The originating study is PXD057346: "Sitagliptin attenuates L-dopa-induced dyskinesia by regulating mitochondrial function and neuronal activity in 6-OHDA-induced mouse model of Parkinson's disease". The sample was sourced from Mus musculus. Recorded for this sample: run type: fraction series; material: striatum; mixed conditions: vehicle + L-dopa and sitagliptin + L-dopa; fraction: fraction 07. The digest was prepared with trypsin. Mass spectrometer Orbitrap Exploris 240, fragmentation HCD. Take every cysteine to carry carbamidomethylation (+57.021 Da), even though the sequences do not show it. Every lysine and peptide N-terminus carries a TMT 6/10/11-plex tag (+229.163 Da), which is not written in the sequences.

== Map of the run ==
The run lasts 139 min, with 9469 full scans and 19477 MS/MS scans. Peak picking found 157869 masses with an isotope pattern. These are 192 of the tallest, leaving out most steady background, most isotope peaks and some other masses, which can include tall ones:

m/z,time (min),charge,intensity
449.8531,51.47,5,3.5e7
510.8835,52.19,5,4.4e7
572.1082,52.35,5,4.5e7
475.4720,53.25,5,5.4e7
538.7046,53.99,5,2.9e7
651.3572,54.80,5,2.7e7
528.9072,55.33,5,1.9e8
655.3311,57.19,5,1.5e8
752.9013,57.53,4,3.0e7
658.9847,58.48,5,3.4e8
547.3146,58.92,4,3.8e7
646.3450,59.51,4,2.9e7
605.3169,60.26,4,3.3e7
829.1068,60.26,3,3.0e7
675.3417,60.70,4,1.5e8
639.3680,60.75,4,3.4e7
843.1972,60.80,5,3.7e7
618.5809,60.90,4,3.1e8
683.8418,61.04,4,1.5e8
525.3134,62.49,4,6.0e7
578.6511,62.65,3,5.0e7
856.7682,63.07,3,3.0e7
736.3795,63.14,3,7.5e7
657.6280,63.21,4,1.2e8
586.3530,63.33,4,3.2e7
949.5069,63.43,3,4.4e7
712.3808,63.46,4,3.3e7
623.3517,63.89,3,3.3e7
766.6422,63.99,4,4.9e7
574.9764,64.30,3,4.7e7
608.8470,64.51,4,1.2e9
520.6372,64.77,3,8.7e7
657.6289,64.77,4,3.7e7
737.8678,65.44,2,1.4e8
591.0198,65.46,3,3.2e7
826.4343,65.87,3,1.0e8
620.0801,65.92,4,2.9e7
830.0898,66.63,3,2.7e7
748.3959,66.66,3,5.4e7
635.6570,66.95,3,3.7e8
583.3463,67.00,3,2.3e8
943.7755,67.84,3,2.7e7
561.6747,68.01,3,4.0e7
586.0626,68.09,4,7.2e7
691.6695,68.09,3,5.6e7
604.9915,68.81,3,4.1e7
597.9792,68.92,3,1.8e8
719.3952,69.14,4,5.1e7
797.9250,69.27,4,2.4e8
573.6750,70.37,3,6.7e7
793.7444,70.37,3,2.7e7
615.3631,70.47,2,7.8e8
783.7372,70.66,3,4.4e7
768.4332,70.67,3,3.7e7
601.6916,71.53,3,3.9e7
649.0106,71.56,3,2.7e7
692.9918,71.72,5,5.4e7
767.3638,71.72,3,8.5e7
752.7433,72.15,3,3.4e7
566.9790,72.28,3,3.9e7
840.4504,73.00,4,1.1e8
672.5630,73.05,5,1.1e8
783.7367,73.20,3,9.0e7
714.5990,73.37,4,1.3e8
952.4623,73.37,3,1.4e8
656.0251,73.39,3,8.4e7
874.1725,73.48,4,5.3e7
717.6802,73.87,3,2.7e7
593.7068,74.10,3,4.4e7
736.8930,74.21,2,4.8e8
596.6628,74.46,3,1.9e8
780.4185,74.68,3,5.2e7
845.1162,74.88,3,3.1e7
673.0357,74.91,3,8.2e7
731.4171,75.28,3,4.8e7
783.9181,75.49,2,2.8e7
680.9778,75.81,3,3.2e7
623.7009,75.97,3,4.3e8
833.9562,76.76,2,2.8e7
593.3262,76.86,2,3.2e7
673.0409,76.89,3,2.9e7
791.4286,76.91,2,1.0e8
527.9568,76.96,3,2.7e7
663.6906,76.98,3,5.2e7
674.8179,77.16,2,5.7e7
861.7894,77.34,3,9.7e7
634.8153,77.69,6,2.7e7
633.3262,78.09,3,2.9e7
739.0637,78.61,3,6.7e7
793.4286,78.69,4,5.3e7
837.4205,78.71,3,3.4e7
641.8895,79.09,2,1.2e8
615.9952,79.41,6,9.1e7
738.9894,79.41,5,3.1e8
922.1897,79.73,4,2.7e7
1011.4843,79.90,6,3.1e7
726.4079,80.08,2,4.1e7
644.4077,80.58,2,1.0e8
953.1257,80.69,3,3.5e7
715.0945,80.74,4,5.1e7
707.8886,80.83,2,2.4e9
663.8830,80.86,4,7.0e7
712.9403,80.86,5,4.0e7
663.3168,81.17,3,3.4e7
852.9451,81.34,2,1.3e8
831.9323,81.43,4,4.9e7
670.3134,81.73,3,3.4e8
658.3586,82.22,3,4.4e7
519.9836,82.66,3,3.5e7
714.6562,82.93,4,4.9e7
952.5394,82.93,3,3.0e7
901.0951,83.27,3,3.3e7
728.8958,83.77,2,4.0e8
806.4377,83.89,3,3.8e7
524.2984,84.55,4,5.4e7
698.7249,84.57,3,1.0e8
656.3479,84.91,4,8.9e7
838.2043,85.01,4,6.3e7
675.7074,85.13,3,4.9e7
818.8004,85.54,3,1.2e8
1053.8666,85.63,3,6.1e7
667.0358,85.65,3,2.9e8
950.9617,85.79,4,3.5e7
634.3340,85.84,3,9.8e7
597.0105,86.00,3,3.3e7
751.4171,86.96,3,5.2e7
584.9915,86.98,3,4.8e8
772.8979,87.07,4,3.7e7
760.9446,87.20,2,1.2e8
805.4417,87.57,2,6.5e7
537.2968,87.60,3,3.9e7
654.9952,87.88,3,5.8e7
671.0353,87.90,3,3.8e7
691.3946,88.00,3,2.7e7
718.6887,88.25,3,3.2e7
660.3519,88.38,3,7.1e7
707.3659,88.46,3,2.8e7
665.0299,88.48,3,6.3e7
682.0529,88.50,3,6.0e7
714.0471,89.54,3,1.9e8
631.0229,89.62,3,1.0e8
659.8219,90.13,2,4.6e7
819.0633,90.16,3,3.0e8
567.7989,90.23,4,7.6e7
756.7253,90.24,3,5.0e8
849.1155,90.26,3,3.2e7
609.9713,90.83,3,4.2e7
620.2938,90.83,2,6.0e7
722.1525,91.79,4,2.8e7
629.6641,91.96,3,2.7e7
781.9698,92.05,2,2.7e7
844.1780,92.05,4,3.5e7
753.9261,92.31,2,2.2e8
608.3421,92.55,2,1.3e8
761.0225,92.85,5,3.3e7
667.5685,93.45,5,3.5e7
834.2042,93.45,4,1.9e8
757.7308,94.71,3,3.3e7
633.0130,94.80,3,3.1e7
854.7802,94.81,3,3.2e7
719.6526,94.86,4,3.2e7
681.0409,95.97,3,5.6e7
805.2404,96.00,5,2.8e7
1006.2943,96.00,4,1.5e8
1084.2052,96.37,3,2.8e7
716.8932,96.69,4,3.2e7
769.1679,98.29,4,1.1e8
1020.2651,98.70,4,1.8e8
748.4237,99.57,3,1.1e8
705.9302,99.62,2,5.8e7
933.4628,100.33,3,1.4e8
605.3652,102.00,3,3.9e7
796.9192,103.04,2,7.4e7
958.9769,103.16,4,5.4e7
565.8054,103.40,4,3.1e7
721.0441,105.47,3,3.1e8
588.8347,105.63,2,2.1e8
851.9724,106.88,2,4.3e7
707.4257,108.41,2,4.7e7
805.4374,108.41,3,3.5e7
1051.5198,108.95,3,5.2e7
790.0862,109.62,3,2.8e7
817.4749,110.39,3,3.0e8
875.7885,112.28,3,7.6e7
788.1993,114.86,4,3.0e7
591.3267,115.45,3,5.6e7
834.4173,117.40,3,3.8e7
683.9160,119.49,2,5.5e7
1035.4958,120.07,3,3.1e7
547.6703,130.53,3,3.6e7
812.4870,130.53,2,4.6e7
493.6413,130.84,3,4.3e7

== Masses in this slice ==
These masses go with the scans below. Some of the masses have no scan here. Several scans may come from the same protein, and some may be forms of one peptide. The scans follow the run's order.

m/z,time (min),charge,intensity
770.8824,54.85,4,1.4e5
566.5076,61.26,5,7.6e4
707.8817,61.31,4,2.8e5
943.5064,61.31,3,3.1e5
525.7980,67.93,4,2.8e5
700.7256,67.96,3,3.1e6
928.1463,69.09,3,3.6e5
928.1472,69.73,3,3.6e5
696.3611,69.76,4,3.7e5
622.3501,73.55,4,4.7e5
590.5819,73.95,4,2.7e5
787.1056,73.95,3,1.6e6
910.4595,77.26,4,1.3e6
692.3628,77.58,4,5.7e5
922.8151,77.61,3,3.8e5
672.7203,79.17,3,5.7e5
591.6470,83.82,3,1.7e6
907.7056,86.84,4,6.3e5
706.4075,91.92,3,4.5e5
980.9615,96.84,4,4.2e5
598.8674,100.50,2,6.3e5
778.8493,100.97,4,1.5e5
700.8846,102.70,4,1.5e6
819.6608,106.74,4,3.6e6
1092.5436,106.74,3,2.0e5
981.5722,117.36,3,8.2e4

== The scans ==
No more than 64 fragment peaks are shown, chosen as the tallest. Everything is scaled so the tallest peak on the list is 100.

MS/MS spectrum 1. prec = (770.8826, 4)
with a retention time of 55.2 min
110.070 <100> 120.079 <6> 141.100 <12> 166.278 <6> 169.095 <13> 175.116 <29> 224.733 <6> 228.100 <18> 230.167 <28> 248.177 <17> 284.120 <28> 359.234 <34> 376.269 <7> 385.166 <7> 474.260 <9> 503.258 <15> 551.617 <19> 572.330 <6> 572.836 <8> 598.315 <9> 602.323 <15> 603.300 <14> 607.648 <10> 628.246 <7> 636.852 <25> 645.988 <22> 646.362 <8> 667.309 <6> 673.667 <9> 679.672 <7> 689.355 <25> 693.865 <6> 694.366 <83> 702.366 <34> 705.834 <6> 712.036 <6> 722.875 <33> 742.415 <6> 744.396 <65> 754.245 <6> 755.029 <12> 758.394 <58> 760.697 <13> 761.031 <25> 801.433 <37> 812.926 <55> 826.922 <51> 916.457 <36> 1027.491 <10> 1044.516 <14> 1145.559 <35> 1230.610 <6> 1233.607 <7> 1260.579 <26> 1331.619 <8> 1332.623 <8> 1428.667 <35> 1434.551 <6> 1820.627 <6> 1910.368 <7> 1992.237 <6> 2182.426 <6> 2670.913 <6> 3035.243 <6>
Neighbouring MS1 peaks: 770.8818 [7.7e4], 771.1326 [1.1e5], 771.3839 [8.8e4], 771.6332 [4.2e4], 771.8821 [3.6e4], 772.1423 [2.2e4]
Sequence: EGSVSPKEDGAHPADTQDVVEDALR, 0.99
Protein: Thioredoxin-related transmembrane protein 4 (Tmx4, Q8C0L0)
What each peak is: 110.070 [H immonium], 141.100 [PA-CO internal], 169.095 [PA internal], 175.116 [y1], 230.167 [tag ion], 284.120 [PAD internal], 359.234 [y3], 385.166 [PADT internal], 474.260 [y4], 503.258 [b3], 551.617 [b12+++], 572.330 [b7++], 572.836 [b7++ iso1], 602.323 [b4], 603.300 [y5], 607.648 [b14+++], 628.246 [PADTQD internal], 636.852 [b8++], 645.988 [b15+++], 679.672 [b16+++], 689.355 [b5], 694.366 [b9++], 702.366 [y6], 705.834 [y13-H2O++], 722.875 [b10++], 758.394 [b11++], 760.697 [b18+++], 761.031 [b18+++ iso1], 801.433 [y7], 826.922 [b12++], 916.457 [y8], 1027.491 [y9-NH3], 1044.516 [y9], 1145.559 [y10], 1230.610 [b20-H2O++], 1260.579 [y11], 1331.619 [y12], 1332.623 [y12 iso1], 1428.667 [y13]

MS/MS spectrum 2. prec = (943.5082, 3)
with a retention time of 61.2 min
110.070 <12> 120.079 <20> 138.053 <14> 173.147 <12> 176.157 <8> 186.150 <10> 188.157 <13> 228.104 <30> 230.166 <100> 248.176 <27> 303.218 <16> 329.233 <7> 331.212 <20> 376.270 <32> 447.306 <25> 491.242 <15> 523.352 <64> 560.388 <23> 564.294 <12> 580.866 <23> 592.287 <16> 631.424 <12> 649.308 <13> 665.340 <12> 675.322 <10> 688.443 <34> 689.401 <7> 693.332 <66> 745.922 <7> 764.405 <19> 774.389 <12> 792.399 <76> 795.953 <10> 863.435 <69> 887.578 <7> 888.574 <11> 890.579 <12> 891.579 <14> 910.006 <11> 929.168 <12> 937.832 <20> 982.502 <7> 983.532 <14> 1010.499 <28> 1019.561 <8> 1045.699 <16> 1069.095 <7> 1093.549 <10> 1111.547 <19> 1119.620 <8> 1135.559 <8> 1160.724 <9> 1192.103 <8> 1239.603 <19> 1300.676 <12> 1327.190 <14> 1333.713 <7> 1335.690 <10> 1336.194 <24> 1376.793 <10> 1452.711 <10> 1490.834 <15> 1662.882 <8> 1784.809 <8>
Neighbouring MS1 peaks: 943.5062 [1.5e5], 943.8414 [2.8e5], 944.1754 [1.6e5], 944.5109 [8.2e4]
Sequence: TCTTVAFTQVNSEDKGALAK, 0.99
Protein: Large ribosomal subunit protein eL8 (Rpl7a, P12970)
What each peak is: 120.079 [F immonium], 230.166 [tag ion], 303.218 [a1], 331.212 [b1], 376.270 [y1], 447.306 [y2], 491.242 [b2], 523.352 [y6++], 560.388 [y3], 564.294 [a3], 580.866 [y7++], 592.287 [b3], 631.424 [y4], 665.340 [a4], 675.322 [b4-H2O], 688.443 [y5], 693.332 [b4], 745.922 [y10++], 764.405 [a5], 774.389 [b5-H2O], 792.399 [b5], 863.435 [b6], 910.006 [y13++], 937.832 [parent-NH3+++], 982.502 [a7], 983.532 [y14++], 1010.499 [b7], 1045.699 [y6], 1111.547 [b8], 1160.724 [y7], 1239.603 [b9], 1376.793 [y9], 1452.711 [b11], 1490.834 [y10]

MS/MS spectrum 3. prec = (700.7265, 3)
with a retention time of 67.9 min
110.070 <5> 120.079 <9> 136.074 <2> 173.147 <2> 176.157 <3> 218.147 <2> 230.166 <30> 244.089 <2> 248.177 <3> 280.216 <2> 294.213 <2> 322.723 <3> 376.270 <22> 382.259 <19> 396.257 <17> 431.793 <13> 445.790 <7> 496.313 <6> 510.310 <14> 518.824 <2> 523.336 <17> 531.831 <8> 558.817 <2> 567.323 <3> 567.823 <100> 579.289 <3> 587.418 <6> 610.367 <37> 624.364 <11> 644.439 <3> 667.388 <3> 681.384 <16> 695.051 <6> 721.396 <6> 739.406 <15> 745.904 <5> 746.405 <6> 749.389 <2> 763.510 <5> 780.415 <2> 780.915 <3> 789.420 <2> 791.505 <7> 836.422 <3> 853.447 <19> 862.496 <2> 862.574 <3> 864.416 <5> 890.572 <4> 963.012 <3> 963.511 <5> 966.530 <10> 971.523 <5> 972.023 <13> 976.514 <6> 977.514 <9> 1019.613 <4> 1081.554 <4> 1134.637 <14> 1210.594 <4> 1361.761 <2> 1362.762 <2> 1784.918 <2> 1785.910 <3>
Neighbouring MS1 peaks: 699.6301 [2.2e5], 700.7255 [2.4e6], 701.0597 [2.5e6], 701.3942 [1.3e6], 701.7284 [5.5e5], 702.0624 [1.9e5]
Sequence: KGFVEDLNESFK, 0.99
Protein: Protein disulfide-isomerase TMX3 (Tmx3, Q8BXZ1)
What each peak is: 120.079 [F immonium], 230.166 [tag ion], 244.089 [NE internal], 294.213 [b1++], 322.723 [b2++], 376.270 [y1], 396.257 [b3++], 445.790 [b4++], 510.310 [b5++], 523.336 [y2], 558.817 [b6-H2O++], 567.823 [b6++], 587.418 [b1], 610.367 [y3], 624.364 [b7++], 644.439 [b2], 681.384 [b8++], 695.051 [parent-NH3+++], 721.396 [y4-H2O], 739.406 [y4], 745.904 [b9++], 746.405 [b9++ iso1], 763.510 [a3], 780.415 [b10-H2O++], 780.915 [b10-H2O++ iso1], 789.420 [b10++], 791.505 [b3], 836.422 [y5-NH3], 853.447 [y5], 862.574 [a4], 890.572 [b4], 966.530 [y6], 1019.613 [b5], 1081.554 [y7], 1134.637 [b6], 1210.594 [y8], 1361.761 [b8], 1362.762 [b8 iso1]

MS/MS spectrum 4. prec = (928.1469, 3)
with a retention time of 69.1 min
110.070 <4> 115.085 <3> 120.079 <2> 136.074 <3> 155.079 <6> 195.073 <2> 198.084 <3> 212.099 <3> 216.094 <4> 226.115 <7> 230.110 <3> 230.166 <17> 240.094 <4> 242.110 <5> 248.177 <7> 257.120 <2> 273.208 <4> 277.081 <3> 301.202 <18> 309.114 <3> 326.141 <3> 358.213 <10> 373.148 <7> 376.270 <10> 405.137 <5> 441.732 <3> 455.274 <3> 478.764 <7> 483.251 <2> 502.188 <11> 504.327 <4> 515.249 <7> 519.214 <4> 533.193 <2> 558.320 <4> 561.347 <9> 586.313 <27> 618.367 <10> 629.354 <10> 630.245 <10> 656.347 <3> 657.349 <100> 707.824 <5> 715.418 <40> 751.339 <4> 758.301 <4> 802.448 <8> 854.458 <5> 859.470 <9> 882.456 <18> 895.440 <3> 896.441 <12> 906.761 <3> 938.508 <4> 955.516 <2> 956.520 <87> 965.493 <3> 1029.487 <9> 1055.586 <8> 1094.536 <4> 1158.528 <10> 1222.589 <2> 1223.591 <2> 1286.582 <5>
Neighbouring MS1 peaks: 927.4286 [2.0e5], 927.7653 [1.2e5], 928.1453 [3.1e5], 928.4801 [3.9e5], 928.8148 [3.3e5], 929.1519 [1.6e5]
Sequence: APGMAPQM[Oxidation]EQQSLLVPGSPGGQK, 0.99
Protein: Centrosomal protein of 170 kDa protein B (Cep170b, Q80U49)
What each peak is: 155.079 [PG internal], 198.084 [QS-H2O internal], 212.099 [PGG internal], 216.094 [QS internal], 226.115 [PQ internal], 230.166 [tag ion], 242.110 [PGS internal], 257.120 [QQ internal], 273.208 [a1], 277.081 [M[Oxidation]E internal], 301.202 [b1], 358.213 [y5++], 373.148 [PQM[Oxidation] internal], 376.270 [y1], 405.137 [QM[Oxidation]E internal], 455.274 [b3], 478.764 [y8++], 502.188 [PQM[Oxidation]E internal], 504.327 [y2], 533.193 [QM[Oxidation]EQ internal], 558.320 [a4], 561.347 [y3], 586.313 [b4], 618.367 [y4], 629.354 [a5], 630.245 [PQM[Oxidation]EQ internal], 657.349 [b5], 715.418 [y5], 758.301 [PQM[Oxidation]EQQ internal], 802.448 [y6], 854.458 [a7], 859.470 [y7], 882.456 [b7], 938.508 [y8-H2O], 956.520 [y8], 965.493 [b8-CH4SO], 1029.487 [b8], 1055.586 [y9], 1094.536 [b9-CH4SO], 1158.528 [b9], 1222.589 [b10-CH4SO], 1223.591 [b10-CH4SO iso1], 1286.582 [b10]

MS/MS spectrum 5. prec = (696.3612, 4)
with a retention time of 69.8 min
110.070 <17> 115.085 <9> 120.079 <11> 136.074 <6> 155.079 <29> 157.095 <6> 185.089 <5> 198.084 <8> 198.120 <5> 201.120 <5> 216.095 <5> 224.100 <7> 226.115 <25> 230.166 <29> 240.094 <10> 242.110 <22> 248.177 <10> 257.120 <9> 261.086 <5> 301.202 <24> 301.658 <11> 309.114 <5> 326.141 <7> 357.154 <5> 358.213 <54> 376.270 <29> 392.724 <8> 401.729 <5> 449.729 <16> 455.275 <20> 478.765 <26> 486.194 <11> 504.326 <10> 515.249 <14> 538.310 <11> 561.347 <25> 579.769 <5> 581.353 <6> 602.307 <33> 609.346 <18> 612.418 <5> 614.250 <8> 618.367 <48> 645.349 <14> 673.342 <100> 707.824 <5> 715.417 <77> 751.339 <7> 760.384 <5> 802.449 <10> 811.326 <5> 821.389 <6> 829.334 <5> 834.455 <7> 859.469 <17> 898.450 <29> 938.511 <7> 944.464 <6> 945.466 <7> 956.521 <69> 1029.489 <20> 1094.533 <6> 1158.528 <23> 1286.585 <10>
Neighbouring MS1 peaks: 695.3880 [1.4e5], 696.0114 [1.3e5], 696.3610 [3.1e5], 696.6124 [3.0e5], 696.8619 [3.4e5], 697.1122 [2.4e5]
Same neutral mass as scan 4, in a different charge state. A modification may sit on another residue here, which would move the fragments between the two sites. Shared peaks include that scan's y3, y4, y5, y5++, y6, y7, y8 and y8++.
Sequence: APGM[Oxidation]APQMEQQSLLVPGSPGGQK, 0.99
Protein: Centrosomal protein of 170 kDa protein B (Cep170b, Q80U49)
What each peak is: 155.079 [PG internal], 157.095 [SP-CO internal], 185.089 [SP internal], 198.084 [QS-H2O internal], 198.120 [PQ-CO internal], 201.120 [SL internal], 216.095 [QS internal], 224.100 [PGS-H2O internal], 226.115 [PQ internal], 230.166 [tag ion], 242.110 [PGS internal], 257.120 [QQ internal], 261.086 [ME internal], 301.202 [b1], 357.154 [PQM internal], 358.213 [y5++], 376.270 [y1], 392.724 [y6-H2O++], 401.729 [y6++], 455.275 [b3], 478.765 [y8++], 486.194 [PQME internal], 504.326 [y2], 538.310 [b4-CH4SO], 561.347 [y3], 602.307 [b4], 609.346 [b5-CH4SO], 614.250 [PQMEQ internal], 618.367 [y4], 645.349 [a5], 673.342 [b5], 715.417 [y5], 802.449 [y6], 834.455 [b7-CH4SO], 859.469 [y7], 898.450 [b7], 938.511 [y8-H2O], 956.521 [y8], 1029.489 [b8], 1094.533 [b9-CH4SO], 1158.528 [b9], 1286.585 [b10]

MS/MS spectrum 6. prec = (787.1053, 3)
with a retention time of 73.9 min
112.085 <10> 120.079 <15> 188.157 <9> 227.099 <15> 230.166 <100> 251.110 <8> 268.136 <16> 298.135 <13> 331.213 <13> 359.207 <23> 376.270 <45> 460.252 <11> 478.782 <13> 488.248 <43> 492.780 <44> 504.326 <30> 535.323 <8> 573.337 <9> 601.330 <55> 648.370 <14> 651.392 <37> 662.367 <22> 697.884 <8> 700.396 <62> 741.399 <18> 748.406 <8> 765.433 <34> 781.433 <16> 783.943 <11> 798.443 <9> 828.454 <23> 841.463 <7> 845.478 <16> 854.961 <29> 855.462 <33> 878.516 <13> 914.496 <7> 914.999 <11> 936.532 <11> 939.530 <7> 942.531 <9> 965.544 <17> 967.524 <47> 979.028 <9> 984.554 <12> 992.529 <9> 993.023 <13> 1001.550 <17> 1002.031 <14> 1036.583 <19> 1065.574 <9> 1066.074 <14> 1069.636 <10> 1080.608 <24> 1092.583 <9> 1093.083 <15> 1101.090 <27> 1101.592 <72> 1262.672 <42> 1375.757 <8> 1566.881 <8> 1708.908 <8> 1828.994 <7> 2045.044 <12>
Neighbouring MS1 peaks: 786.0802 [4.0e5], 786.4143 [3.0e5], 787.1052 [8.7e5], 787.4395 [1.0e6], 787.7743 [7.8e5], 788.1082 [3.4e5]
Sequence: EELVQRIPEASLNFQK, 0.99
Protein: Centrosomal protein of 170 kDa protein B (Cep170b, Q80U49)
What each peak is: 112.085 [R-NH3 immonium], 120.079 [F immonium], 227.099 [PE internal], 230.166 [tag ion], 298.135 [PEA internal], 331.213 [a1], 359.207 [b1], 376.270 [y1], 460.252 [a2], 488.248 [b2], 492.780 [b6++], 504.326 [y2], 573.337 [a3], 601.330 [b3], 651.392 [y3], 662.367 [b9++], 697.884 [b10++], 700.396 [b4], 741.399 [b11++], 748.406 [y4-NH3], 765.433 [y4], 781.433 [parent-NH3+++], 828.454 [b5], 854.961 [b13++], 855.462 [b13++ iso1], 878.516 [y5], 936.532 [y14++], 965.544 [y6], 967.524 [b6-NH3], 984.554 [b6], 992.529 [b15++], 993.023 [b15++ iso1], 1036.583 [y7], 1080.608 [b7-NH3], 1262.672 [y9], 1375.757 [y10], 1708.908 [b13]

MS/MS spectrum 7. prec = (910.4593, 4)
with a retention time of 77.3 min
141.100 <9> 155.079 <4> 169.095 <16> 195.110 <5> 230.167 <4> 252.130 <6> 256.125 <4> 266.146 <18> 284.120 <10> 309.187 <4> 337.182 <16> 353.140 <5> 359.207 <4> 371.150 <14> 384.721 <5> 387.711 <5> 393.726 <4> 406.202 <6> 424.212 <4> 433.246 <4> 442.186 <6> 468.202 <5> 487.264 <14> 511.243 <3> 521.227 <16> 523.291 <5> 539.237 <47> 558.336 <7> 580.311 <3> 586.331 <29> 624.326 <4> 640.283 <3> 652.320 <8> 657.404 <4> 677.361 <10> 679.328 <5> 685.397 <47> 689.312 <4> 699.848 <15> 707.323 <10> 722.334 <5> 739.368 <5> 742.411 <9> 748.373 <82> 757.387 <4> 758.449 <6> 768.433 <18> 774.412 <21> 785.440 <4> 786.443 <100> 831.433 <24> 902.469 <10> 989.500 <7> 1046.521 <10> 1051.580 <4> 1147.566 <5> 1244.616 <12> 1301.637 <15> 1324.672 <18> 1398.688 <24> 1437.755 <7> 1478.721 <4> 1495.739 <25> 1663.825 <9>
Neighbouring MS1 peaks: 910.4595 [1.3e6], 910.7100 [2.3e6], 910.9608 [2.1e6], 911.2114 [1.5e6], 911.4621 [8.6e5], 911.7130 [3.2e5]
Sequence: EQVVTPPAASDIPADSPAPAPPGPTGSAGPPGPPGPR, 0.99
Protein: SH3-containing GRB2-like protein 3-interacting protein 1 (Sgip1, Q8VD37)
What each peak is: 141.100 [PA-CO internal], 155.079 [PG internal], 169.095 [PA internal], 195.110 [PP internal], 230.167 [tag ion], 252.130 [PPG internal], 256.125 [SPA internal], 266.146 [PPA internal], 284.120 [PAD internal], 337.182 [PPAA internal], 359.207 [b1], 371.150 [PADS internal], 387.711 [y8++], 406.202 [PGPPG internal], 424.212 [PPAAS internal], 442.186 [PAASD internal], 468.202 [PADSP internal], 487.264 [b2], 523.291 [y5], 539.237 [PPAASD internal], 558.336 [a3], 580.311 [y6], 586.331 [b3], 657.404 [a4], 677.361 [y7], 685.397 [b4], 699.848 [y16++], 739.368 [y17-H2O++], 748.373 [y17++], 757.387 [y8-NH3], 758.449 [a5], 768.433 [b5-H2O], 774.412 [y8], 786.443 [b5], 831.433 [y9], 902.469 [y10], 989.500 [y11], 1046.521 [y12], 1051.580 [b8], 1147.566 [y13], 1244.616 [y14], 1301.637 [y15], 1324.672 [b11], 1398.688 [y16], 1437.755 [b12], 1478.721 [y17-NH3], 1495.739 [y17], 1663.825 [y19]

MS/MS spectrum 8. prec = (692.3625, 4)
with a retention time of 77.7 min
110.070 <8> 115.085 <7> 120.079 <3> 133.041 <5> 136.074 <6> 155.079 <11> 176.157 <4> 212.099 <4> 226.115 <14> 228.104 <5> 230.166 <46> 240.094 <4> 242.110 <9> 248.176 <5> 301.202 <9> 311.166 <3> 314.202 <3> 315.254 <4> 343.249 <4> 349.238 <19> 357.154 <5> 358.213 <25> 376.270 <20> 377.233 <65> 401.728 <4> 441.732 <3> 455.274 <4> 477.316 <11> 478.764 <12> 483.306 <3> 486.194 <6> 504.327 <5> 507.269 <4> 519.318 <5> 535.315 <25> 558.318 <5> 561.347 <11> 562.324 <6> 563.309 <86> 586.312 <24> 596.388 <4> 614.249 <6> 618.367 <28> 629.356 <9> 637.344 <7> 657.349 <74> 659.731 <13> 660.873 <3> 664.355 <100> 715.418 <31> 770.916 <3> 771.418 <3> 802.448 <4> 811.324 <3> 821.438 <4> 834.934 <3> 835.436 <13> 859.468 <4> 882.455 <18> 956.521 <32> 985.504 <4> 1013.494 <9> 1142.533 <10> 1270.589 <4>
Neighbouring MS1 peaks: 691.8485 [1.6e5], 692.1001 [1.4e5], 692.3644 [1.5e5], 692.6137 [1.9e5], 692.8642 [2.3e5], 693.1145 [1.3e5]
Compared with scan 5, the neutral mass is about 15.99 Da lighter. The peaks in common include scan 5's y4, y5, y5++, y6, y6++, y7, y8 and y8++. Moved by the same mass: that scan's b4 to 586.312, b5 to 657.349, b7 to 882.455, b8 to 1013.494, b9 to 1142.533.
Sequence: APGMAPQMEQQSLLVPGSPGGQK, 0.99
Protein: Centrosomal protein of 170 kDa protein B (Cep170b, Q80U49)
What each peak is: 212.099 [PGG internal], 230.166 [tag ion], 242.110 [PGS internal], 301.202 [b1], 314.202 [SLL internal], 357.154 [PQM internal], 358.213 [y5++], 376.270 [y1], 401.728 [y6++], 455.274 [b3], 478.764 [y8++], 486.194 [PQME internal], 504.327 [y2], 558.318 [a4], 561.347 [y3], 586.312 [b4], 614.249 [PQMEQ internal], 618.367 [y4], 629.356 [a5], 657.349 [b5], 715.418 [y5], 802.448 [y6], 859.468 [y7], 882.455 [b7], 956.521 [y8], 985.504 [a8], 1013.494 [b8], 1142.533 [b9], 1270.589 [b10]

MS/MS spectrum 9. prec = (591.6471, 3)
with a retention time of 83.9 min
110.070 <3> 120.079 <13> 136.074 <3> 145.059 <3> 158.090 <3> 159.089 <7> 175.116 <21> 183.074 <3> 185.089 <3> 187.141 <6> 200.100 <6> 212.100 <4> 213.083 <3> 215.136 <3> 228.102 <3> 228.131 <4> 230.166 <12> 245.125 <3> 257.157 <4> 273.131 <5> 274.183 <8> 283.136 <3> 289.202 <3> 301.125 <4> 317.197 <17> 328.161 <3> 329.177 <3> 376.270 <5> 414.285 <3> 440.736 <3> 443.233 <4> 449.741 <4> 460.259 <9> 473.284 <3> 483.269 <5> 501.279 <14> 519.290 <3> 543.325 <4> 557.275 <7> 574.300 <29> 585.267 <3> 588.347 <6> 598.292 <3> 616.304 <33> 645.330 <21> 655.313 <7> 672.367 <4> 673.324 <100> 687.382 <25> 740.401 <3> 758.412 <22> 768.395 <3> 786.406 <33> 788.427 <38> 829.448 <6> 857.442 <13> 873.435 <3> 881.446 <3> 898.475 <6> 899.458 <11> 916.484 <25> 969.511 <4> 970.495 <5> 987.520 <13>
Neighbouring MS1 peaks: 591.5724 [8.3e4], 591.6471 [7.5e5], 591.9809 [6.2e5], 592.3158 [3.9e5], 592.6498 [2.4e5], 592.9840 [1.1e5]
Sequence: SPSN[Deamidated]GLAQTLNWVR, 0.99
Protein: Lipase maturation factor 2 (Lmf2, Q8C3X8)
What each peak is: 158.090 [y1-NH3], 159.089 [W immonium], 175.116 [y1], 185.089 [PS internal], 187.141 [TL-CO internal], 200.100 [AQ internal], 215.136 [TL internal], 228.131 [LN internal], 230.166 [tag ion], 257.157 [y2-NH3], 273.131 [NW-CO internal], 274.183 [y2], 289.202 [a1], 301.125 [NW internal], 317.197 [b1], 329.177 [TLN internal], 443.233 [y3-NH3], 449.741 [y7-H2O++], 460.259 [y3], 473.284 [a3], 483.269 [b3-H2O], 501.279 [b3], 557.275 [y4-NH3], 574.300 [y4], 598.292 [b4-H2O], 616.304 [b4], 645.330 [a5], 655.313 [b5-H2O], 673.324 [b5], 687.382 [y5], 758.412 [a6], 768.395 [b6-H2O], 786.406 [b6], 788.427 [y6], 829.448 [a7], 857.442 [b7], 898.475 [y7-H2O], 899.458 [y7-NH3], 916.484 [y7], 969.511 [y8-H2O], 970.495 [y8-NH3], 987.520 [y8]

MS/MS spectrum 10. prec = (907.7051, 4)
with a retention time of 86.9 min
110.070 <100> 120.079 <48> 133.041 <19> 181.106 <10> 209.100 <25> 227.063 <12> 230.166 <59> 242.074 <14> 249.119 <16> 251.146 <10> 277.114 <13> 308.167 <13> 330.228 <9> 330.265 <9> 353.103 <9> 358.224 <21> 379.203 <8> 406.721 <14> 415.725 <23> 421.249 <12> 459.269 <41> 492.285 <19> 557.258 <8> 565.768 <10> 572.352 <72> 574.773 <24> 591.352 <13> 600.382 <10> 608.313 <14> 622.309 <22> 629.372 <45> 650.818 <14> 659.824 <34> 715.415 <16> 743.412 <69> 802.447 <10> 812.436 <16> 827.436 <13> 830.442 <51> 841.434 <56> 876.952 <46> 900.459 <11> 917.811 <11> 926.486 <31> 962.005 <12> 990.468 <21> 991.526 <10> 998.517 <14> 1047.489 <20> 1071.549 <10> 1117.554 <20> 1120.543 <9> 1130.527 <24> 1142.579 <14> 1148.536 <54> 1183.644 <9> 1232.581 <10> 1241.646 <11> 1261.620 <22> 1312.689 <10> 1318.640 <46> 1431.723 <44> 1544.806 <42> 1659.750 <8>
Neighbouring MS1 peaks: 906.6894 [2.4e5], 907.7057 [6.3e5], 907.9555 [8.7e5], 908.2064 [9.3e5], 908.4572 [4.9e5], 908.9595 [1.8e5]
Sequence: no confident match

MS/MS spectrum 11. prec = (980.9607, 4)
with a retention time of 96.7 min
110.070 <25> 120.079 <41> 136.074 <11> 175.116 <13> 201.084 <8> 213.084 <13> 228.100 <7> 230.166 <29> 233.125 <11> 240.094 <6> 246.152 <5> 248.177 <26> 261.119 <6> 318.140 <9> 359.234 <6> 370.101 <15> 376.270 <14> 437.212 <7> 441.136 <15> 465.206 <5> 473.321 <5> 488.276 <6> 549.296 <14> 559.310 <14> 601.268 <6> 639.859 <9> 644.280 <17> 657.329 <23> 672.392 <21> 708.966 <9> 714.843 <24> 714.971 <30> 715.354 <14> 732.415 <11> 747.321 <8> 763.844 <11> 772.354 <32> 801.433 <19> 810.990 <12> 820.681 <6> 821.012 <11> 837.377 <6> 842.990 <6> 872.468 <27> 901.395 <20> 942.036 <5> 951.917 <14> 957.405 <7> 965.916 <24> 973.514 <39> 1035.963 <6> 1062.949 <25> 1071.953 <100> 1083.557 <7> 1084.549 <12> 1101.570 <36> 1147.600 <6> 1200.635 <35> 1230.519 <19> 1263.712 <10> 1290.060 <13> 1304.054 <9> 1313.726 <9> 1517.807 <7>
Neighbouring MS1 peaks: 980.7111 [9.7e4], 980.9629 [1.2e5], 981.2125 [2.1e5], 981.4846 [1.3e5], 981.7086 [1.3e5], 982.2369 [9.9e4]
Sequence: ARSQGPRDTDDDEEEPDPYGFIVQTAEIAEIAR as its M+1 isotope, 0.99
Protein: Centrosomal protein of 170 kDa protein B (Cep170b, Q80U49)
What each peak is: 120.079 [F immonium], 136.074 [Y immonium], 175.116 [y1], 201.084 [AE internal], 213.084 [PD internal], 230.166 [tag ion], 233.125 [PY-CO internal], 246.152 [y2], 261.119 [PY internal], 318.140 [PYG internal], 359.234 [y3], 465.206 [PYGF internal], 488.276 [y4], 549.296 [b8++], 559.310 [y5], 601.268 [b14+++], 644.280 [b15+++], 657.329 [b10++], 672.392 [b4], 714.843 [b11++], 714.971 [b17+++], 747.321 [b18+++], 763.844 [b12-NH3++], 772.354 [b12++], 801.433 [y7], 820.681 [b20+++], 821.012 [b20+++ iso1], 872.468 [y8], 901.395 [b14++], 957.405 [b15-NH3++], 965.916 [b15++], 973.514 [y9], 1062.949 [b17-H2O++], 1071.953 [b17++], 1083.557 [y10-H2O], 1084.549 [y10-NH3], 1101.570 [y10], 1200.635 [y11], 1230.519 [b20++], 1304.054 [b21++], 1313.726 [y12], 1517.807 [y14]

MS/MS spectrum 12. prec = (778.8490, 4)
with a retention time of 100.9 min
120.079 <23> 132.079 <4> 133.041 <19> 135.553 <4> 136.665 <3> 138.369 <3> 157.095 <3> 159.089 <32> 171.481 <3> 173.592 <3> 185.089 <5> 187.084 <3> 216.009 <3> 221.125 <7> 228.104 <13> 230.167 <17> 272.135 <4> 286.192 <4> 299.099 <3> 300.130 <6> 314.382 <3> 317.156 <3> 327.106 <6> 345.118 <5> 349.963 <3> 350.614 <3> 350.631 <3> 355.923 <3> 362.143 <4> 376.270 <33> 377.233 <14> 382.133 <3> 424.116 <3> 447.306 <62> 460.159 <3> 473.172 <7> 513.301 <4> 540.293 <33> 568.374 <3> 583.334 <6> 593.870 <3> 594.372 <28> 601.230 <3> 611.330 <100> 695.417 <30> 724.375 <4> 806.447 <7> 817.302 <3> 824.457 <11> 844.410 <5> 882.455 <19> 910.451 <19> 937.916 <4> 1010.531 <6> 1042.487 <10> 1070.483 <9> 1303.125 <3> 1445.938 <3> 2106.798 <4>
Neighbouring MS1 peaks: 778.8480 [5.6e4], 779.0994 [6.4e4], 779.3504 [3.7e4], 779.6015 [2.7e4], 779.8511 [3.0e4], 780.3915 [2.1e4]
Sequence: FYAP[Oxidation]WCPSCQQTDSEWETFAK, 0.50; or FYAPW[Oxidation]CPSCQQTDSEWETFAK, 0.25
Too few site-determining ions to place the modification firmly.
Protein: Thioredoxin-related transmembrane protein 4 (Tmx4, Q8C0L0), if the peptide is right
What each peak is (top candidate): 120.079 [F immonium], 133.041 [C(cam) immonium], 157.095 [AP[Oxidation]-CO internal], 159.089 [W immonium], 185.089 [AP[Oxidation] internal], 230.167 [tag ion], 272.135 [P[Oxidation]W-CO internal], 300.130 [P[Oxidation]W internal], 327.106 [CPS-H2O internal], 345.118 [CPS internal], 376.270 [y1], 377.233 [b1], 447.306 [y2], 460.159 [P[Oxidation]WC internal], 473.172 [PSCQ internal], 540.293 [b2], 583.334 [a3], 594.372 [y3], 601.230 [PSCQQ internal], 611.330 [b3], 695.417 [y4], 724.375 [b4], 806.447 [y5-H2O], 824.457 [y5], 882.455 [a5], 910.451 [b5], 1010.531 [y6], 1042.487 [a6], 1070.483 [b6]

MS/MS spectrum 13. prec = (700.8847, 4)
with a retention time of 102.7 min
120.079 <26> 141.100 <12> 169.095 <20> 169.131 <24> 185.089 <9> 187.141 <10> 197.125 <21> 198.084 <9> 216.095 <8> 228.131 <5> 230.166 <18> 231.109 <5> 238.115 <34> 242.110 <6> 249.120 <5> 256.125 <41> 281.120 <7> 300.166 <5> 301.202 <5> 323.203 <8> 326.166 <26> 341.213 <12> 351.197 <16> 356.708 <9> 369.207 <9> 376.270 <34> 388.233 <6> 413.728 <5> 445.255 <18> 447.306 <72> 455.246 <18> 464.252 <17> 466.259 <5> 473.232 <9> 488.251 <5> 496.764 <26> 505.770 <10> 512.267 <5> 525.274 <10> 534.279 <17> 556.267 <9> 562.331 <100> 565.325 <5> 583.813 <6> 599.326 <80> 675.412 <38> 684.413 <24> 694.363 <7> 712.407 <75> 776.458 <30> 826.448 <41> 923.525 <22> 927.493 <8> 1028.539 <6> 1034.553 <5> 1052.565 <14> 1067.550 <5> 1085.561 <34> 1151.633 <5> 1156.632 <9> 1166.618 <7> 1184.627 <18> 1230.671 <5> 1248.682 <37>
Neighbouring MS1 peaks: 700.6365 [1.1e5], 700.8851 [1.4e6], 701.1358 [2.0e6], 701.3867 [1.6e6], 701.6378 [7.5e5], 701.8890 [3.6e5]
Sequence: ASGPGLNTTGVPASLPVEFTIDAK, 0.99
Protein: Filamin-A (Flna, Q8BTM8)
What each peak is: 120.079 [F immonium], 141.100 [PA-CO internal], 169.095 [PA internal], 169.131 [VP-CO internal], 197.125 [VP internal], 198.084 [NT-H2O internal], 216.095 [NT internal], 228.131 [LN internal], 230.166 [tag ion], 231.109 [FT-H2O internal], 238.115 [PAS-H2O internal], 242.110 [SGP internal], 249.120 [FT internal], 256.125 [PAS internal], 301.202 [b1], 326.166 [PVE internal], 369.207 [PASL internal], 376.270 [y1], 388.233 [b2], 445.255 [b3], 447.306 [y2], 466.259 [PASLP internal], 473.232 [PVEF internal], 562.331 [y3], 565.325 [PASLPV internal], 599.326 [b5], 675.412 [y4], 684.413 [a6], 712.407 [b6], 776.458 [y5], 826.448 [b7], 923.525 [y6], 927.493 [b8], 1028.539 [b9], 1034.553 [y7-H2O], 1052.565 [y7], 1067.550 [b10-H2O], 1085.561 [b10], 1151.633 [y8], 1156.632 [a11], 1166.618 [b11-H2O], 1184.627 [b11], 1230.671 [y9-H2O], 1248.682 [y9]

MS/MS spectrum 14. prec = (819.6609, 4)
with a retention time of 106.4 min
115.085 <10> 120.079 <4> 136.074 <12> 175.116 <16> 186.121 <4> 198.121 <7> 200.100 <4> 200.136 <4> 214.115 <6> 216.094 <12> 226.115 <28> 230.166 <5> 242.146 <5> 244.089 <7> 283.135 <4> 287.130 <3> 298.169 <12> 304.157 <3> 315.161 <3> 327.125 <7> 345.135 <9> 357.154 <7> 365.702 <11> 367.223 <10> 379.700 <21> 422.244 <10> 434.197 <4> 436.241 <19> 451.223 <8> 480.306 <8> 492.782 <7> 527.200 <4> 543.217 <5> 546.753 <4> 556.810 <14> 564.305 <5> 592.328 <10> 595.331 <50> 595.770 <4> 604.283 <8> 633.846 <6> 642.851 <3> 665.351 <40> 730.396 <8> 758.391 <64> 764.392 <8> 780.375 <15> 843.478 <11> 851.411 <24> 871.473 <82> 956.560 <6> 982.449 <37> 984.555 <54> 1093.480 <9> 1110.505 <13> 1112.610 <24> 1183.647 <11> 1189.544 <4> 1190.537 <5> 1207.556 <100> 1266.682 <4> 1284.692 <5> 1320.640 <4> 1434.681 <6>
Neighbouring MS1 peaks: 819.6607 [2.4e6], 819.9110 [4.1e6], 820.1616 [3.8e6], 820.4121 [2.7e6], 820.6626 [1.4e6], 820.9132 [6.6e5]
Sequence: HLDYLIQATNETNVNIPQMADTLFER, 0.99
Protein: Clathrin coat assembly protein AP180 (Snap91, Q61548)
What each peak is: 120.079 [F immonium], 136.074 [Y immonium], 175.116 [y1], 186.121 [NV-CO internal], 200.100 [QA internal], 214.115 [NV internal], 216.094 [TN internal], 226.115 [y3++], 230.166 [tag ion], 242.146 [IQ internal], 244.089 [NE internal], 287.130 [y2-NH3], 298.169 [b3++], 304.157 [y2], 315.161 [TNV internal], 327.125 [TNE-H2O internal], 345.135 [TNE internal], 357.154 [PQM internal], 367.223 [b1], 379.700 [b4++], 434.197 [y3-NH3], 436.241 [b5++], 451.223 [y3], 480.306 [b2], 492.782 [b6++], 543.217 [PQMAD internal], 546.753 [y9-H2O++], 556.810 [b7++], 564.305 [y4], 592.328 [b8++], 595.331 [b3], 595.770 [y10-NH3++], 604.283 [y10++], 633.846 [b9-H2O++], 642.851 [b9++], 665.351 [y5], 730.396 [a4], 758.391 [b4], 764.392 [b11++], 780.375 [y6], 843.478 [a5], 851.411 [y7], 871.473 [b5], 956.560 [a6], 982.449 [y8], 984.555 [b6], 1093.480 [y9-NH3], 1110.505 [y9], 1112.610 [b7], 1183.647 [b8], 1189.544 [y10-H2O], 1190.537 [y10-NH3], 1207.556 [y10], 1266.682 [b9-H2O], 1284.692 [b9], 1320.640 [y11], 1434.681 [y12]

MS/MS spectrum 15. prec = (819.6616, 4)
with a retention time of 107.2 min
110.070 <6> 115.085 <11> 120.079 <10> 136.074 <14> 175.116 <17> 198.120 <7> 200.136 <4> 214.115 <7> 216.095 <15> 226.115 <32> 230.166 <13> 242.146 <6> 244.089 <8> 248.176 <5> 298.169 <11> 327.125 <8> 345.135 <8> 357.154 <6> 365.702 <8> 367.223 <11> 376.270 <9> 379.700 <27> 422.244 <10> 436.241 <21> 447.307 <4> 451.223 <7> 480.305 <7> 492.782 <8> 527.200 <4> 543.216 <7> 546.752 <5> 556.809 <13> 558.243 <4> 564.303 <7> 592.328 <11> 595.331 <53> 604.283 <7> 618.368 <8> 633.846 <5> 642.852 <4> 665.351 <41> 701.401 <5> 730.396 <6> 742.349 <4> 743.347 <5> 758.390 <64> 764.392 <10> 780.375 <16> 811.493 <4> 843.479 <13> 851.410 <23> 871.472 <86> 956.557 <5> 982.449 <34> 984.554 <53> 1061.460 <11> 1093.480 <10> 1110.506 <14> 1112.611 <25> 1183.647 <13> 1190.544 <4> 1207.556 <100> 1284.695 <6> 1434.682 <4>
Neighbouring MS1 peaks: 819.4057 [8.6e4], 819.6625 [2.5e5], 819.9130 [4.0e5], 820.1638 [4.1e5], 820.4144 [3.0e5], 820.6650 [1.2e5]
The same precursor as scan 14. Recurring here: scan 14's y5, y6, y7, y8, y9, y10, y10++ and y12.
Sequence: HLDYLIQATNETNVNIPQMADTLFER, 0.99
Protein: Clathrin coat assembly protein AP180 (Snap91, Q61548)
What each peak is: 110.070 [H immonium], 120.079 [F immonium], 136.074 [Y immonium], 175.116 [y1], 214.115 [NV internal], 216.095 [TN internal], 226.115 [y3++], 230.166 [tag ion], 242.146 [IQ internal], 244.089 [NE internal], 298.169 [b3++], 327.125 [TNE-H2O internal], 345.135 [TNE internal], 357.154 [PQM internal], 367.223 [b1], 379.700 [b4++], 436.241 [b5++], 451.223 [y3], 480.305 [b2], 492.782 [b6++], 543.216 [PQMAD internal], 546.752 [y9-H2O++], 556.809 [b7++], 564.303 [y4], 592.328 [b8++], 595.331 [b3], 604.283 [y10++], 633.846 [b9-H2O++], 642.852 [b9++], 665.351 [y5], 730.396 [a4], 758.390 [b4], 764.392 [b11++], 780.375 [y6], 843.479 [a5], 851.410 [y7], 871.472 [b5], 956.557 [a6], 982.449 [y8], 984.554 [b6], 1093.480 [y9-NH3], 1110.506 [y9], 1112.611 [b7], 1183.647 [b8], 1207.556 [y10], 1284.695 [b9], 1434.682 [y12]

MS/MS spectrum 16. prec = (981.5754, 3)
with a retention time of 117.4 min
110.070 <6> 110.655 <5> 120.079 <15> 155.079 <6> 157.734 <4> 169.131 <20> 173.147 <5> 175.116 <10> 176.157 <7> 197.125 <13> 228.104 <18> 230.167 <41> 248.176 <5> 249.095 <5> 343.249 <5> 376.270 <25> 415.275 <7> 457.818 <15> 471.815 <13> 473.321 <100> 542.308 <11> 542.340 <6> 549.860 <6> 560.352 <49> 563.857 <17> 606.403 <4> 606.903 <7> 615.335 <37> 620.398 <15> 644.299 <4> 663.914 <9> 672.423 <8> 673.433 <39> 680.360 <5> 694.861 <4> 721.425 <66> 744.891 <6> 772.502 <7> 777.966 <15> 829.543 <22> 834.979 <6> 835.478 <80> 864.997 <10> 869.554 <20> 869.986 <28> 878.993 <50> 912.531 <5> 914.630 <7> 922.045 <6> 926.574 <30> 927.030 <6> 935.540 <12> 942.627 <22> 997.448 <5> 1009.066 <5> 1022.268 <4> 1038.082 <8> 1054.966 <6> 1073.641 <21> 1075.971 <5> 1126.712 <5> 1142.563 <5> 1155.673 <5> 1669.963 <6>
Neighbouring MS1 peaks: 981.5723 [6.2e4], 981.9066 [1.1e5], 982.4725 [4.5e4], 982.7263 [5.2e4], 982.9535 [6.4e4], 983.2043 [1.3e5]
Sequence: IEKLPSISDLDSIFGPVLSPK, 0.99
Protein: SH3-containing GRB2-like protein 3-interacting protein 1 (Sgip1, Q8VD37)
What each peak is: 120.079 [F immonium], 155.079 [GP internal], 169.131 [PV-CO internal], 197.125 [PV internal], 230.167 [tag ion], 343.249 [b1], 376.270 [y1], 415.275 [b3++], 471.815 [b4++], 473.321 [y2], 542.340 [y3-H2O], 560.352 [y3], 563.857 [b6++], 620.398 [b7++], 663.914 [b8++], 673.433 [y4], 721.425 [b9++], 772.502 [y5], 777.966 [b10++], 829.543 [b3], 835.478 [b11++], 869.554 [y6], 869.986 [b12-H2O++], 878.993 [b12++], 914.630 [a4], 926.574 [y7], 927.030 [b13-NH3++], 935.540 [b13++], 942.627 [b4], 1009.066 [b14++], 1073.641 [y8], 1126.712 [b6], 1669.963 [b11]

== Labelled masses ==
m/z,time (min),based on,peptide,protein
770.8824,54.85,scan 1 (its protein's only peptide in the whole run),EGSVSPKEDGAHPADTQDVVEDALR,Tmx4 (rests on one peptide)
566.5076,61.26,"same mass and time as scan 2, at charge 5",TCTTVAFTQVNSEDKGALAK,Rpl7a
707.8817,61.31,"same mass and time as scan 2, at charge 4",TCTTVAFTQVNSEDKGALAK,Rpl7a
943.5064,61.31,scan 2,TCTTVAFTQVNSEDKGALAK,Rpl7a
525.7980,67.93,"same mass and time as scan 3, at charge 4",KGFVEDLNESFK,Tmx3
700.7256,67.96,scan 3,KGFVEDLNESFK,Tmx3
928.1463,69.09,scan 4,APGMAPQM[Oxidation]EQQSLLVPGSPGGQK,Cep170b
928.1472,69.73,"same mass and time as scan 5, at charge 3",APGM[Oxidation]APQMEQQSLLVPGSPGGQK,Cep170b
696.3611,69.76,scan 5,APGM[Oxidation]APQMEQQSLLVPGSPGGQK,Cep170b
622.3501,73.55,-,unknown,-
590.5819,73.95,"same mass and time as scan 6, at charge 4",EELVQRIPEASLNFQK,Cep170b
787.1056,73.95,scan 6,EELVQRIPEASLNFQK,Cep170b
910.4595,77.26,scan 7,EQVVTPPAASDIPADSPAPAPPGPTGSAGPPGPPGPR,Sgip1
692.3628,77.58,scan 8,APGMAPQMEQQSLLVPGSPGGQK,Cep170b
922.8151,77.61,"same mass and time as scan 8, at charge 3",APGMAPQMEQQSLLVPGSPGGQK,Cep170b
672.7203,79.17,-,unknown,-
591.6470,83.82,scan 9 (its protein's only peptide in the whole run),SPSN[Deamidated]GLAQTLNWVR,Lmf2 (rests on one peptide)
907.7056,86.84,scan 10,unknown,-
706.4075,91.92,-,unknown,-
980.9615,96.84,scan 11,ARSQGPRDTDDDEEEPDPYGFIVQTAEIAEIAR as its M+1 isotope,Cep170b
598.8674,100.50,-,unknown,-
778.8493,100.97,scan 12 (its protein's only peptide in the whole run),FYAP[Oxidation]WCPSCQQTDSEWETFAK (uncertain),"Tmx4, if the peptide is right (rests on one peptide)"
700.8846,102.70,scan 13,ASGPGLNTTGVPASLPVEFTIDAK,Flna
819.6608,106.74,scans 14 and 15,HLDYLIQATNETNVNIPQMADTLFER,Snap91
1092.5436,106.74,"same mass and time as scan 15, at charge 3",HLDYLIQATNETNVNIPQMADTLFER,Snap91
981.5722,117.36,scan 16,IEKLPSISDLDSIFGPVLSPK,Sgip1

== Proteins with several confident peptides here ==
- Scans 4, 5, 6, 8 and 11: 3 peptides of Centrosomal protein of 170 kDa protein B (Cep170b, Q80U49). These scans cover residues 636-658, 1281-1313 and 1365-1380 of its 1574 residues.
- Scans 7 and 16: 2 peptides of SH3-containing GRB2-like protein 3-interacting protein 1 (Sgip1, Q8VD37). These scans cover residues 282-302 and 331-367 of its 806 residues.